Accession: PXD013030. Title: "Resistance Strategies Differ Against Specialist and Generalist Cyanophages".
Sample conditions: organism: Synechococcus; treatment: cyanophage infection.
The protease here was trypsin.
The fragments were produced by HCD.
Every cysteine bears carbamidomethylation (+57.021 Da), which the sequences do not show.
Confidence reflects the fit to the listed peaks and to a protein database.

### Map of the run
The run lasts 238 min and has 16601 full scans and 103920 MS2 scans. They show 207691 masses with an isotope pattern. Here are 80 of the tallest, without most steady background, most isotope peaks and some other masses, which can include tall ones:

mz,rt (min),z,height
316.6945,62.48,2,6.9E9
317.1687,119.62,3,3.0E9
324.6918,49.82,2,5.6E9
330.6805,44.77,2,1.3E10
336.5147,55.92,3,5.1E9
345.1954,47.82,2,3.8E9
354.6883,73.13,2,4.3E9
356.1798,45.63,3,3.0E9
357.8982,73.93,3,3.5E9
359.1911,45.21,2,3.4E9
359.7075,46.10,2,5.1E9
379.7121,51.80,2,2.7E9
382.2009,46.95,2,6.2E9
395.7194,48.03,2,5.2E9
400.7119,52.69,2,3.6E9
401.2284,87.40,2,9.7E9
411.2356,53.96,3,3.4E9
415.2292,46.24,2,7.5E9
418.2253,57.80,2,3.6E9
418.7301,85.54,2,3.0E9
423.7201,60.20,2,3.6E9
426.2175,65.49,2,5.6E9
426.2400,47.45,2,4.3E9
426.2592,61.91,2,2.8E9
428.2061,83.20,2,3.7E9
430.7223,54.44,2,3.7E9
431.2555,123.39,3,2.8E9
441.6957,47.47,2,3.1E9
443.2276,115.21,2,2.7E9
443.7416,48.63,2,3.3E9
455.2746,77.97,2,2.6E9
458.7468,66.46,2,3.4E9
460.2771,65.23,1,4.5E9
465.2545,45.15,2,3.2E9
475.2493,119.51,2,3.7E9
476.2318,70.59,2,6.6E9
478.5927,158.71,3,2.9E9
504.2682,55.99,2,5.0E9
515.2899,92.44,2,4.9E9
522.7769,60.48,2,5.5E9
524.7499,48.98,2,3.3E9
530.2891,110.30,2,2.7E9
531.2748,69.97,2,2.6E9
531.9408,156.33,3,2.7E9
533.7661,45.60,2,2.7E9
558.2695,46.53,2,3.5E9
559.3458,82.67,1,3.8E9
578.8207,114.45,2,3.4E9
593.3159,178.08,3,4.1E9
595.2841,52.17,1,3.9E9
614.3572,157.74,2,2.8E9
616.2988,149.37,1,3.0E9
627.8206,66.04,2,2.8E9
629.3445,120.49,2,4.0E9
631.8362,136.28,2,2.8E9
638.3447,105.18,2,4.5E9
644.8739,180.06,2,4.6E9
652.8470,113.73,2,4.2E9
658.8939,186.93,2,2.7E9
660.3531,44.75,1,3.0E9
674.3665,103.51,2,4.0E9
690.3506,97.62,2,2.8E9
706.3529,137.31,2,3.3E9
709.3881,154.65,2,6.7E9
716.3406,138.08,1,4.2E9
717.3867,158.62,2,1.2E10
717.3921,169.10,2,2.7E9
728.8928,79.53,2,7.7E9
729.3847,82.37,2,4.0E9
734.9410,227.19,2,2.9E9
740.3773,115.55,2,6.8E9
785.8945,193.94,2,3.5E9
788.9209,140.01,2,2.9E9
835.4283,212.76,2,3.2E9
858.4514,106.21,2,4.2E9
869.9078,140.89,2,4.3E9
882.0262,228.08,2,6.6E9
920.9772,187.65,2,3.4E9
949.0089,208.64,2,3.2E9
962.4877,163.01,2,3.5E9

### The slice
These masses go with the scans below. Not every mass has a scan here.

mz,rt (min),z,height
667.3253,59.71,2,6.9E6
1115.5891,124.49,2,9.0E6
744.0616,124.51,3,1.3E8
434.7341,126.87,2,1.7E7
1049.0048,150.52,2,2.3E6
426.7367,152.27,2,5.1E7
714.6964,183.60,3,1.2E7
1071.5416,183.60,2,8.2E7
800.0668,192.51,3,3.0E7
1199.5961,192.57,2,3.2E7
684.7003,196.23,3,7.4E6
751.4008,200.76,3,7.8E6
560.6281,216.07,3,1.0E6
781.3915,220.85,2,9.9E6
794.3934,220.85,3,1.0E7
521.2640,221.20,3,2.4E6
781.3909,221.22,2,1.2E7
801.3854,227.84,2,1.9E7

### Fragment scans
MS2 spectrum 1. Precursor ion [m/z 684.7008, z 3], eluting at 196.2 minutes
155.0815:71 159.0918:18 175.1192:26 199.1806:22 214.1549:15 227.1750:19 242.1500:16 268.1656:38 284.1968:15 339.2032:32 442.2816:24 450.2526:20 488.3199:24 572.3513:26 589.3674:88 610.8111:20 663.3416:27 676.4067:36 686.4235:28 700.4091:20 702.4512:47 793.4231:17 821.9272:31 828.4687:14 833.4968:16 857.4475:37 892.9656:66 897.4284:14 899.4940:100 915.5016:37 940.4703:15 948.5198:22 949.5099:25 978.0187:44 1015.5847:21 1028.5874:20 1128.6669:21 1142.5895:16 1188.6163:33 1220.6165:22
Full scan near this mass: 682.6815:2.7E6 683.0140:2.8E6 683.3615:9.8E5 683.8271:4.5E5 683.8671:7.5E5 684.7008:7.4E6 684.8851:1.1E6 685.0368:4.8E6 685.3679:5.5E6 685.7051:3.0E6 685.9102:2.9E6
Possible identities: {"PGIAAGLFHCLSQQGINLR": "firm, 99%"}
Identified fragments: b2 at 155.0815 | y16++ at 892.9656 | y18++ at 978.0187 | b3 at 268.1656 | y8 at 915.5016 | y15++ at 857.4475 | y10 at 1188.6163 | b4 at 339.2032 | y14++ at 821.9272 | y11++ at 663.3416 | y1 at 175.1192 | y5 at 572.3513 | y17++ at 949.5099 | y6 at 700.4091 | y9 at 1028.5874 | y13++ at 793.4231 | GIA internal at 242.1500 | y7 at 828.4687

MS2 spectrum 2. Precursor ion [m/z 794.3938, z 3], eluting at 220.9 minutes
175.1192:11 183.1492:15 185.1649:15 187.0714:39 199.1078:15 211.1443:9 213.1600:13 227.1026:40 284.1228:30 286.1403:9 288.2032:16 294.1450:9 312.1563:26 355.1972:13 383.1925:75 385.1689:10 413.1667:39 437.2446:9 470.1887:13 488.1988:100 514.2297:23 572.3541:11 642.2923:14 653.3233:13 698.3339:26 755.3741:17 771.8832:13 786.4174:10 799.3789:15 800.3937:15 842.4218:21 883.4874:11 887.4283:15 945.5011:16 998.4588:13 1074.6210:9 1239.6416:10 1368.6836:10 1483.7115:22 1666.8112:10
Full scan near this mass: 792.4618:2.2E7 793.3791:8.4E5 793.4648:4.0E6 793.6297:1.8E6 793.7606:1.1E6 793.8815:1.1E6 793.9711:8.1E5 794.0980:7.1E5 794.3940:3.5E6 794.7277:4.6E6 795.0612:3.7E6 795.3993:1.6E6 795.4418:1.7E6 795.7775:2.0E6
Possible identities: {"[-17.0265]-QSLAMQLNEKLEDVTPLPEGEG": "firm, 99%"}
Identified fragments: y5 at 488.1988 | b4 at 383.1925 | PE internal at 227.1026 | y2-H2O at 187.0714 | PEGE internal at 413.1667 | PEG internal at 284.1228 | b3 at 312.1563 | y7 at 698.3339 | b5 at 514.2297 | b13 at 1483.7115 | b15++ at 842.4218 | b7 at 755.3741 | TP internal at 199.1078 | PL-CO internal at 183.1492 | y8 at 799.3789 | b6 at 642.2923 | a4 at 355.1972 | b9 at 998.4588 | y5-H2O at 470.1887 | b12 at 1368.6836 | b15-NH3 at 1666.8112 | b11 at 1239.6416 | PL internal at 211.1443 | b3-H2O at 294.1450

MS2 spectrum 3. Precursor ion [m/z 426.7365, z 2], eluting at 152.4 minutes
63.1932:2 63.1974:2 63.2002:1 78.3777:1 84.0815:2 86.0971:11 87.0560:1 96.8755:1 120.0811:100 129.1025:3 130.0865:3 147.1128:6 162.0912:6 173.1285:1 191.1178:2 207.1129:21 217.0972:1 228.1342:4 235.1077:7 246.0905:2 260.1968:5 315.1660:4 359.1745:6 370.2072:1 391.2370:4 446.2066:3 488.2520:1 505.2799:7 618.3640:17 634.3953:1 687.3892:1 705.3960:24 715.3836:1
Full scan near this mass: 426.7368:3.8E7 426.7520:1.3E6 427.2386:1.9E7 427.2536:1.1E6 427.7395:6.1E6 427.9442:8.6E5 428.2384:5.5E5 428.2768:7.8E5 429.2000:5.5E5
Possible identities: {"FSLNMLK": "firm, 99%"}
Identified fragments: Imm-F at 120.0811 | y6 at 705.3960 | a2 at 207.1129 | y5 at 618.3640 | Imm-L/I at 86.0971 | b2 at 235.1077 | y4 at 505.2799 | y1 at 147.1128 | LNM internal at 359.1745 | y2 at 260.1968 | SLN internal at 315.1660 | y3 at 391.2370 | LN internal at 228.1342 | SLNM internal at 446.2066 | y1-H2O at 129.1025 | y1-NH3 at 130.0865 | NM internal at 246.0905 | Imm-K-NH3 at 84.0815 | y6-H2O at 687.3892 | b2-H2O at 217.0972 | y4-NH3 at 488.2520 | Imm-N at 87.0560

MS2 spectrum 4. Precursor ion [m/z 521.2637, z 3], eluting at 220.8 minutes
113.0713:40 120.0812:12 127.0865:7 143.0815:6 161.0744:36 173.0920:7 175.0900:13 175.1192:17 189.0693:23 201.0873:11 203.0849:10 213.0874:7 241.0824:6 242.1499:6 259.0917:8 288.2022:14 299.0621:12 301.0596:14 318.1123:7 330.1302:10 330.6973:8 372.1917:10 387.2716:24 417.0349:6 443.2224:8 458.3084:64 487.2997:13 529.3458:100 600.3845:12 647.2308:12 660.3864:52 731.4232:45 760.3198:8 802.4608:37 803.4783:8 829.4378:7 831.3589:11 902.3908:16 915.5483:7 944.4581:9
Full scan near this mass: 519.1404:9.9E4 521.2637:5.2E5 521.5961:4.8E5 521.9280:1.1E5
Possible identities: {"GMEAEELAAMAAVLR": "firm, 99%"}
Identified fragments: y5 at 529.3458 | y4 at 458.3084 | y6 at 660.3864 | y7 at 731.4232 | y8 at 802.4608 | a2 at 161.0744 | y3 at 387.2716 | b2 at 189.0693 | y1 at 175.1192 | b9 at 902.3908 | y2 at 288.2022 | AM-CO internal at 175.0900 | b6 at 647.2308 | b8 at 831.3589 | EA internal at 201.0873 | EAE internal at 330.1302 | AM internal at 203.0849 | b7 at 760.3198 | EE internal at 259.0917 | y6++ at 330.6973 | EA-CO internal at 173.0920 | b3 at 318.1123 | y9 at 915.5483 | AA internal at 143.0815 | EE-H2O internal at 241.0824 | AAV internal at 242.1499

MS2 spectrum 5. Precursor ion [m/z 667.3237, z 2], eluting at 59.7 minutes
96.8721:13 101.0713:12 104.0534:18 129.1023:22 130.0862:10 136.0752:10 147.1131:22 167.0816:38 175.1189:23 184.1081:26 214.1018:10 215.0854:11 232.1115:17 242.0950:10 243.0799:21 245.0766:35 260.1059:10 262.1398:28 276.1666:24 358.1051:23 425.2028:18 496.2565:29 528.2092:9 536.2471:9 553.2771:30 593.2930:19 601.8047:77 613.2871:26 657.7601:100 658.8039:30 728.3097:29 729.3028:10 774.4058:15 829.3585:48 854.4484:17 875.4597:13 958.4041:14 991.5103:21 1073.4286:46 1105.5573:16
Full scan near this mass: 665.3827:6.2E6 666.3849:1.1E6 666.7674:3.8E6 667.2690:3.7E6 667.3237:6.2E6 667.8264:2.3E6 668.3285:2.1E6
Possible identities: {"TGGDQTSQAALER": "fair, 75%"}
Identified fragments: p-NH3++ at 658.8039 | y1 at 175.1189 | y7 at 774.4058 | y8 at 875.4597 | Imm-Q at 101.0713

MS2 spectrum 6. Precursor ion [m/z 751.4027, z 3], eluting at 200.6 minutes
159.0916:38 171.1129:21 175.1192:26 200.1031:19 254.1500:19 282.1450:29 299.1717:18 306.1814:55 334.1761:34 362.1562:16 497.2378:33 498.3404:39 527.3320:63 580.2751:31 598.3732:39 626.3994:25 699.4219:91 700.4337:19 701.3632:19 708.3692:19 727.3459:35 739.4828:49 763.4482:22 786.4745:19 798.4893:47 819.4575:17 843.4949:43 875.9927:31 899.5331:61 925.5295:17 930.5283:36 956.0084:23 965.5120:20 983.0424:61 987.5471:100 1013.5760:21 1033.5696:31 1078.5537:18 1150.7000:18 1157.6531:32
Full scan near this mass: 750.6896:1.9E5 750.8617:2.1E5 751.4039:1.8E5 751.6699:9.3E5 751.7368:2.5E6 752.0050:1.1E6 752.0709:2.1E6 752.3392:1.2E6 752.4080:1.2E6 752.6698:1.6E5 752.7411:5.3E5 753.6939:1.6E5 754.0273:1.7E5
Possible identities: {"WTDVIDRTDPNSILQPLLR": "good, 90%"}
Identified fragments: y17++ at 983.0424 | y6 at 739.4828 | y4 at 498.3404 | Imm-W at 159.0916 | y18++ at 1033.5696 | y15++ at 875.9927 | y1 at 175.1192 | y5 at 626.3994 | y10 at 1150.7000 | y14++ at 819.4575 | y16++ at 925.5295

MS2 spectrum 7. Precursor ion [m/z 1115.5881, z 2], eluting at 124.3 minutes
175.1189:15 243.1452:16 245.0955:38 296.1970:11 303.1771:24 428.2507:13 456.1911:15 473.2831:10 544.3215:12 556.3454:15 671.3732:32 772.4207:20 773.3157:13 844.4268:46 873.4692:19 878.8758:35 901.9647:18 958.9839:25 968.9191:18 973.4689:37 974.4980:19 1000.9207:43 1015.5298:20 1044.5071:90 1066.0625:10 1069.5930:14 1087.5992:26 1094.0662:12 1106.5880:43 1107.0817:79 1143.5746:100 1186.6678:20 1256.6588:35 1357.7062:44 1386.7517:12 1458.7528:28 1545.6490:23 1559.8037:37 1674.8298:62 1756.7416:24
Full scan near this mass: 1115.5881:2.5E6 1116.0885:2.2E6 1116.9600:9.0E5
Possible identities: {"VTINKDTTTIVAEGNEAAVGAR": "firm, 99%"}
Identified fragments: y12 at 1143.5746 | y11 at 1044.5071 | p-NH3++ at 1107.0817 | y17 at 1674.8298 | y9 at 844.4268 | y14 at 1357.7062 | p-H2O++ at 1106.5880 | y16 at 1559.8037 | y10 at 973.4689 | y13 at 1256.6588 | b6 at 671.3732 | y15 at 1458.7528 | b10 at 1087.5992 | y19++ at 958.9839 | y3 at 303.1771 | y20++ at 1015.5298 | b11 at 1186.6678 | b7 at 772.4207 | b8 at 873.4692 | y18++ at 901.9647 | NK internal at 243.1452 | y1 at 175.1189 | b5 at 556.3454 | b10-H2O at 1069.5930 | b4 at 428.2507 | b13 at 1386.7517 | y6 at 544.3215 | b3-H2O at 296.1970 | y21++ at 1066.0625 | y5 at 473.2831

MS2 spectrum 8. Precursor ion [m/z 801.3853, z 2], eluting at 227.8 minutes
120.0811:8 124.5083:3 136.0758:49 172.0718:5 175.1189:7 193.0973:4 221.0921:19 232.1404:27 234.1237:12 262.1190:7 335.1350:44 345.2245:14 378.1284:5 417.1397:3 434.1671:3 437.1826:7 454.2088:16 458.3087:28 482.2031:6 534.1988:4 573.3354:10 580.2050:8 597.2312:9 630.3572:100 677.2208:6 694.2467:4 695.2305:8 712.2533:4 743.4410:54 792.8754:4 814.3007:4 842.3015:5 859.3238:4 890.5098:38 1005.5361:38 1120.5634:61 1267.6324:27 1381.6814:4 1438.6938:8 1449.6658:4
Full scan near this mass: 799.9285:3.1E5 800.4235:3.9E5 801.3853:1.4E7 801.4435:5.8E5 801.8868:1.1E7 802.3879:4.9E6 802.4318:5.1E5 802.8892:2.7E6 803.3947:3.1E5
Possible identities: {"YGNFDDFIGDLLGR": "firm, 99%"}
Identified fragments: y6 at 630.3572 | y10 at 1120.5634 | y7 at 743.4410 | Imm-Y at 136.0758 | b3 at 335.1350 | y8 at 890.5098 | y9 at 1005.5361 | y4 at 458.3087 | y2 at 232.1404 | y11 at 1267.6324 | b2 at 221.0921 | a4 at 454.2088 | y3 at 345.2245 | NF-CO internal at 234.1237 | y5 at 573.3354 | b5 at 597.2312 | Imm-F at 120.0811 | y13 at 1438.6938 | b6-NH3 at 695.2305 | b5-NH3 at 580.2050 | y1 at 175.1189 | NF internal at 262.1190 | b4 at 482.2031 | b7-NH3 at 842.3015 | FDD internal at 378.1284 | GN internal at 172.0718 | a2 at 193.0973 | p-NH3++ at 792.8754 | y12 at 1381.6814 | b6-H2O at 694.2467 | b6 at 712.2533 | b7 at 859.3238 | GNFD internal at 434.1671

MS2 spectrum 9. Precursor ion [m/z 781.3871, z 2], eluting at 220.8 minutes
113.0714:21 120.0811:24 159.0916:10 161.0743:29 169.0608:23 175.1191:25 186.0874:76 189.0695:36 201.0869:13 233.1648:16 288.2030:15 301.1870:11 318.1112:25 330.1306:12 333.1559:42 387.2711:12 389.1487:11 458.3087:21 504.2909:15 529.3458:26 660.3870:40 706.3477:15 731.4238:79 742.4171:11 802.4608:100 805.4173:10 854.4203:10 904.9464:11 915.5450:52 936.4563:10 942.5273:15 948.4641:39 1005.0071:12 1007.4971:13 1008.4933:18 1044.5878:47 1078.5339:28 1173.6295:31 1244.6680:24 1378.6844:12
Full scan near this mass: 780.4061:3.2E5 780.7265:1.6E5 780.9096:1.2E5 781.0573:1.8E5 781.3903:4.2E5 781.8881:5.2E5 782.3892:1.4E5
The same neutral mass as scan 4, in a different charge state and at about the same time. The peaks in common include scan 4's y2, y3, y4, y5, y6, y7, y8 and y9.
Possible identities: {"GMEAEELAAMAAVLR": "firm, 99%"}
Identified fragments: y8 at 802.4608 | y7 at 731.4238 | y9 at 915.5450 | y10 at 1044.5878 | y6 at 660.3870 | b2 at 189.0695 | y11 at 1173.6295 | a2 at 161.0743 | y5 at 529.3458 | b3 at 318.1112 | y1 at 175.1191 | y12 at 1244.6680 | y4 at 458.3087 | y2 at 288.2030 | EA internal at 201.0869 | y3 at 387.2711 | EAE internal at 330.1306 | b4 at 389.1487

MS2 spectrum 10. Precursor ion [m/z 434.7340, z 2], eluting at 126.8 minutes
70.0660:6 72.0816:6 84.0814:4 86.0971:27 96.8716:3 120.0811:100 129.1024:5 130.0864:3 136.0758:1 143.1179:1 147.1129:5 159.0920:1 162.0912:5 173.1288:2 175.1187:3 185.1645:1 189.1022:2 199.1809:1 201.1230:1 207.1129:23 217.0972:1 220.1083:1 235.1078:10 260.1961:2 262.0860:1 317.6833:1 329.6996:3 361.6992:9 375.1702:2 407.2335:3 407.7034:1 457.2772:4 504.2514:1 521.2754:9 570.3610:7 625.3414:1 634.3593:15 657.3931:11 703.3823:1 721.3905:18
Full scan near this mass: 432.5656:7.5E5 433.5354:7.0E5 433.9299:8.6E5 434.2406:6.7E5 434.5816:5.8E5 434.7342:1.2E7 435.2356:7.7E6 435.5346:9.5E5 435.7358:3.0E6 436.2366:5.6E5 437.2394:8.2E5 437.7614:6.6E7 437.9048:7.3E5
Relative to scan 3, the neutral mass is about 16.00 Da heavier. Shared peaks include scan 3's b2, y1 and y2. Moved by the same mass: that scan's y3 to 407.2335, y4 to 521.2754, y5 to 634.3593, y6 to 721.3905.
Possible identities: {"FSLNM[+15.9949]LK": "firm, 99%"}
Identified fragments: Imm-F at 120.0811 | Imm-L/I at 86.0971 | a2 at 207.1129 | y6 at 721.3905 | y5 at 634.3593 | y6-CH4SO at 657.3931 | b2 at 235.1078 | y4 at 521.2754 | y5-CH4SO at 570.3610 | y1-H2O at 129.1024 | y1 at 147.1129 | y4-CH4SO at 457.2772 | Imm-K-NH3 at 84.0814 | y1-NH3 at 130.0864 | y3 at 407.2335 | LNM[+15.9949] internal at 375.1702 | SL-CO internal at 173.1288 | y2 at 260.1961 | SL internal at 201.1230 | NM[+15.9949] internal at 262.0860 | y4-NH3 at 504.2514 | b2-H2O at 217.0972 | y6-H2O at 703.3823 | y5++ at 317.6833

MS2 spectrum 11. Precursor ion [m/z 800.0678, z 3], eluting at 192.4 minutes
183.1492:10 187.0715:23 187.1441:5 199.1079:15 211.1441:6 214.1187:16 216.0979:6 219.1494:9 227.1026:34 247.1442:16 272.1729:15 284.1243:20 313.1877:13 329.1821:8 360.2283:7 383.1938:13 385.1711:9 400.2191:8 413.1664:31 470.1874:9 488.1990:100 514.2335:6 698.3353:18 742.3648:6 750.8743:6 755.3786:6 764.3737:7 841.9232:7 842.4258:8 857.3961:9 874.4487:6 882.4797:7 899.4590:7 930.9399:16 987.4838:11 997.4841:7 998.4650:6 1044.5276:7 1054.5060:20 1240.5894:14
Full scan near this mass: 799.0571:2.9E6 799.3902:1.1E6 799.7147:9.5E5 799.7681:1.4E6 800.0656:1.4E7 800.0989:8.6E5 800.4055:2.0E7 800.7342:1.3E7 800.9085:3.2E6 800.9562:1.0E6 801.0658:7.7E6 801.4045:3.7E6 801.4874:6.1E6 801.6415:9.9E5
Compared with scan 2, the neutral mass is about 17.02 Da heavier. The peaks in common include that scan's y5 and y7. Moved by the same mass: that scan's b3 to 329.1821, b4 to 400.2191.
Possible identities: {"QSLAMQLNEKLEDVTPLPEGEG": "good, 90%"}
Identified fragments: y5 at 488.1990 | PE internal at 227.1026 | PEGE internal at 413.1664 | y2-H2O at 187.0715 | PEG internal at 284.1243 | y7 at 698.3353 | TP internal at 199.1079 | b4-NH3 at 383.1938 | PL-CO internal at 183.1492 | y5-H2O at 470.1874 | b15-H2O++ isotope at 842.4258 | b4 at 400.2191 | b3 at 329.1821 | b9-H2O at 997.4841 | b16++ at 899.4590 | b15-H2O++ at 841.9232 | b5-NH3 at 514.2335 | b13++ at 750.8743 | PL internal at 211.1441 | b13-NH3++ at 742.3648 | b7-NH3 at 755.3786 | b9-NH3 at 998.4650 | b2 at 216.0979

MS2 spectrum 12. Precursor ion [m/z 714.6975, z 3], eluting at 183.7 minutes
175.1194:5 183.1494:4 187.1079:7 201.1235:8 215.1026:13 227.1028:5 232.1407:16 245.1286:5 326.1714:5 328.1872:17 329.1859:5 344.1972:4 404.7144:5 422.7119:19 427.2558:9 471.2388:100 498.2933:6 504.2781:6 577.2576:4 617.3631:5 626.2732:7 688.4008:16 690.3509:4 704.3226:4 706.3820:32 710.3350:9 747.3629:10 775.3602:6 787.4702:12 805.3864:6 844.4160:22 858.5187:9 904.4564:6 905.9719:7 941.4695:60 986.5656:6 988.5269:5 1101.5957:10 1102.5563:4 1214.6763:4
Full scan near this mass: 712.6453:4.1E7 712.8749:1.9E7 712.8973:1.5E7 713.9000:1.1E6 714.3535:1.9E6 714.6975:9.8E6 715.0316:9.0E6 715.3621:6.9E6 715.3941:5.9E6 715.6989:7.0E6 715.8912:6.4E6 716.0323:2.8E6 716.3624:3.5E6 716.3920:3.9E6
Possible identities: {"DVIVATGSDPFVPPGIETDGR": "firm, 99%"}
Identified fragments: y9++ at 471.2388 | y9 at 941.4695 | y8 at 844.4160 | y8++ at 422.7119 | b3 at 328.1872 | y2 at 232.1407 | b2 at 215.1026 | y7 at 747.3629 | b4 at 427.2558 | a2 at 187.1079 | b5 at 498.2933 | y1 at 175.1194 | PF internal at 245.1286 | PFV internal at 344.1972 | y5 at 577.2576
Likely co-fragmented peptide: QSLDQAVALLESR, 2+, precursor 715.39. Ions: y4 at 504.2781 | y5 at 617.3631 | y6 at 688.4008 | y7 at 787.4702 | y9 at 986.5656 | y10 at 1101.5957 | y11 at 1214.6763

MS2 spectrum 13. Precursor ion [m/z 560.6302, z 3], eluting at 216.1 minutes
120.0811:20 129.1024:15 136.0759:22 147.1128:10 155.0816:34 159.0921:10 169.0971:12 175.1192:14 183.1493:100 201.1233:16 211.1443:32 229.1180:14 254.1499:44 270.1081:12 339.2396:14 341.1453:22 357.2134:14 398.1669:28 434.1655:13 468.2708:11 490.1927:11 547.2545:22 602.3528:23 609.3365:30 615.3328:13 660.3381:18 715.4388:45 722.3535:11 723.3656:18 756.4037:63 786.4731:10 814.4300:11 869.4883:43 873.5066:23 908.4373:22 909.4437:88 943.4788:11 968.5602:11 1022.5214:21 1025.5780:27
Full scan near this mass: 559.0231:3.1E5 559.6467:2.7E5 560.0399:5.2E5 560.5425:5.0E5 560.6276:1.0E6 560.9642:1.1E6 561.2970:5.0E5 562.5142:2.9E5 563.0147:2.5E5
Possible identities: {"TGQM[+15.9949]ILM[+15.9949]SAIDNLIK": "firm, 99%"}
Identified fragments: y6 at 715.4388 | y8 at 873.5066 | y5 at 602.3528 | b5 at 547.2545 | b6 at 660.3381 | y1-H2O at 129.1024 | b4 at 434.1655 | b3-NH3 at 270.1081 | y1 at 147.1128 | y7 at 786.4731
Likely co-fragmented peptide: VDHDTLATVEVIEQAFGHVR, 4+, precursor 559.79. Ions: y1 at 175.1192 | y4 at 468.2708 | y5 at 615.3328 | y7 at 814.4300 | y8 at 943.4788

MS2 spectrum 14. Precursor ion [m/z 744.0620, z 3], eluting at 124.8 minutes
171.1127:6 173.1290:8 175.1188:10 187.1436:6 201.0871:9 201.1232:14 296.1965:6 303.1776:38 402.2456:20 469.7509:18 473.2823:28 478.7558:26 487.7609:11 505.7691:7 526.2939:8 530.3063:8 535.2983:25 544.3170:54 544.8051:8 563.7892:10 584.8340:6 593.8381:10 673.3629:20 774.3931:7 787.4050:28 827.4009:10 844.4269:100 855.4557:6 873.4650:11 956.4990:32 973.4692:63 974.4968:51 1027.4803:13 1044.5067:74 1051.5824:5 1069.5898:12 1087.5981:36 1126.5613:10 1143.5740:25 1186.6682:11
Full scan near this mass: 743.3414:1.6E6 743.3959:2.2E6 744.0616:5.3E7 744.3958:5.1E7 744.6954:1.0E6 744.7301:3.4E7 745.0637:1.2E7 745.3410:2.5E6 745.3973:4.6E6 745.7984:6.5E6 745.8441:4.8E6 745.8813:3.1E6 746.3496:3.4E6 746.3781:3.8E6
The same neutral mass as scan 7, in a different charge state. Shared peaks include that scan's y1, y3, y5, y6, y9, y10, y11 and y12.
Possible identities: {"VTINKDTTTIVAEGNEAAVGAR": "firm, 99%"}
Identified fragments: y9 at 844.4269 | y11 at 1044.5067 | y10 at 973.4692 | y6 at 544.3170 | y3 at 303.1776 | b10 at 1087.5981 | b9-H2O at 956.4990 | y5 at 473.2823 | y8 at 787.4050 | b9-H2O++ at 478.7558 | b10-H2O++ at 535.2983 | y12 at 1143.5740 | y4 at 402.2456 | y7 at 673.3629 | b2 at 201.1232 | y11-NH3 at 1027.4803 | b10-H2O at 1069.5898 | b8 at 873.4650 | b9++ at 487.7609 | b11 at 1186.6682 | b11++ at 593.8381 | y9-NH3 at 827.4009 | y1 at 175.1188 | AE internal at 201.0871 | a2 at 173.1290 | VA internal at 171.1127 | b11-H2O++ at 584.8340 | b8-H2O at 855.4557 | b3-H2O at 296.1965

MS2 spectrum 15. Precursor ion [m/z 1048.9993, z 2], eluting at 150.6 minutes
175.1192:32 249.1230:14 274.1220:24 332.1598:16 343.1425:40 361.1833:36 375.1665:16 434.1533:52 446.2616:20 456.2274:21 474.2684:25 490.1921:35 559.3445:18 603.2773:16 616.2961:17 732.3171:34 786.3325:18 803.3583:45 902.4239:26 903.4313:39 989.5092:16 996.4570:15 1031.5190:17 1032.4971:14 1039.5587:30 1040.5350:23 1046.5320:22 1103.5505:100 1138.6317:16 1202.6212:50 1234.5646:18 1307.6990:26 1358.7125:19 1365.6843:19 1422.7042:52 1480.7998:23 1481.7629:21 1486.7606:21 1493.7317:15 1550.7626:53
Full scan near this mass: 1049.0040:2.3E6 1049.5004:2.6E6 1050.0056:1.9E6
Possible identities: {"ICCIGAGYVGGPTM[+15.9949]AVIADR": "firm, 99%"}
Identified fragments: y11 at 1103.5505 | y16 at 1550.7626 | b3 at 434.1533 | y14 at 1422.7042 | y12 at 1202.6212 | y18-H2O++ at 903.4313 | y3 at 361.1833 | b7 at 732.3171 | y1 at 175.1192 | y11-CH4SO at 1039.5587 | y4 at 474.2684 | b2 at 274.1220 | y10 at 1046.5320 | y16-CH4SO at 1486.7606 | y13 at 1365.6843 | y14-CH4SO at 1358.7125 | y9 at 989.5092 | y15 at 1493.7317

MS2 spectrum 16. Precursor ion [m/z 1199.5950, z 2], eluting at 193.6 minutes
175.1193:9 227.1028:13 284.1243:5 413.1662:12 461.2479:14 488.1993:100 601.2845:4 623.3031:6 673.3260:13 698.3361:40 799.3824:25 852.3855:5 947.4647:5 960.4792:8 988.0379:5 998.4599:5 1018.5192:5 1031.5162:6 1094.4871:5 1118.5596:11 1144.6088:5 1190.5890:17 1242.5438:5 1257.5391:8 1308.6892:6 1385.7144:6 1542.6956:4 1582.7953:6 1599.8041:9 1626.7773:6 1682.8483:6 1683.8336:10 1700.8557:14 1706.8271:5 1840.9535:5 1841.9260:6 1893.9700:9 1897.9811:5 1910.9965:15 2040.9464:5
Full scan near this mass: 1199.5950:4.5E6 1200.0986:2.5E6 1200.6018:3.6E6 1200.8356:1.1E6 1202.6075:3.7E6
Compared with scan 2, this peptide measures about 17.02 Da heavier. Recurring here: scan 2's y5, y7 and y8. Moved by the same mass: scan 2's b12 to 1385.7144.
Possible identities: {"QSLAMQLNEKLEDVTPLPEGEG": "good, 90%"}
Identified fragments: y5 at 488.1993 | y7 at 698.3361 | y8 at 799.3824 | p-H2O++ at 1190.5890 | b17 at 1910.9965 | b15 at 1700.8557 | PE internal at 227.1028 | PEGE internal at 413.1662 | b15-NH3 at 1683.8336 | b17-NH3 at 1893.9700 | b14 at 1599.8041 | b15-H2O at 1682.8483 | b14-NH3 at 1582.7953 | PLPEGE internal at 623.3031 | b12 at 1385.7144 | y15 at 1626.7773 | PEG internal at 284.1243 | b9-NH3 at 998.4599 | y6 at 601.2845

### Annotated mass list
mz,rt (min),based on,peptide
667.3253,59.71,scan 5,TGGDQTSQAALER (uncertain)
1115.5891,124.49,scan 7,VTINKDTTTIVAEGNEAAVGAR
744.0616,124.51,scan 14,VTINKDTTTIVAEGNEAAVGAR
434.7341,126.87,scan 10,FSLNM[+15.9949]LK
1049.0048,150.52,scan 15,ICCIGAGYVGGPTM[+15.9949]AVIADR
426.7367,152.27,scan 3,FSLNMLK
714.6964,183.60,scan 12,DVIVATGSDPFVPPGIETDGR
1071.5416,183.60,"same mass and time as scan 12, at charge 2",DVIVATGSDPFVPPGIETDGR
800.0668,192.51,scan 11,QSLAMQLNEKLEDVTPLPEGEG
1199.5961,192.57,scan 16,QSLAMQLNEKLEDVTPLPEGEG
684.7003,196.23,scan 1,PGIAAGLFHCLSQQGINLR
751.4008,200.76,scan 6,WTDVIDRTDPNSILQPLLR
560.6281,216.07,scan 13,TGQM[+15.9949]ILM[+15.9949]SAIDNLIK
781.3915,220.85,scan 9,GMEAEELAAMAAVLR
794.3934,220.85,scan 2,[-17.0265]-QSLAMQLNEKLEDVTPLPEGEG
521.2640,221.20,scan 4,GMEAEELAAMAAVLR
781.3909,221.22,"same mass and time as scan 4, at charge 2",GMEAEELAAMAAVLR
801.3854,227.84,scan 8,YGNFDDFIGDLLGR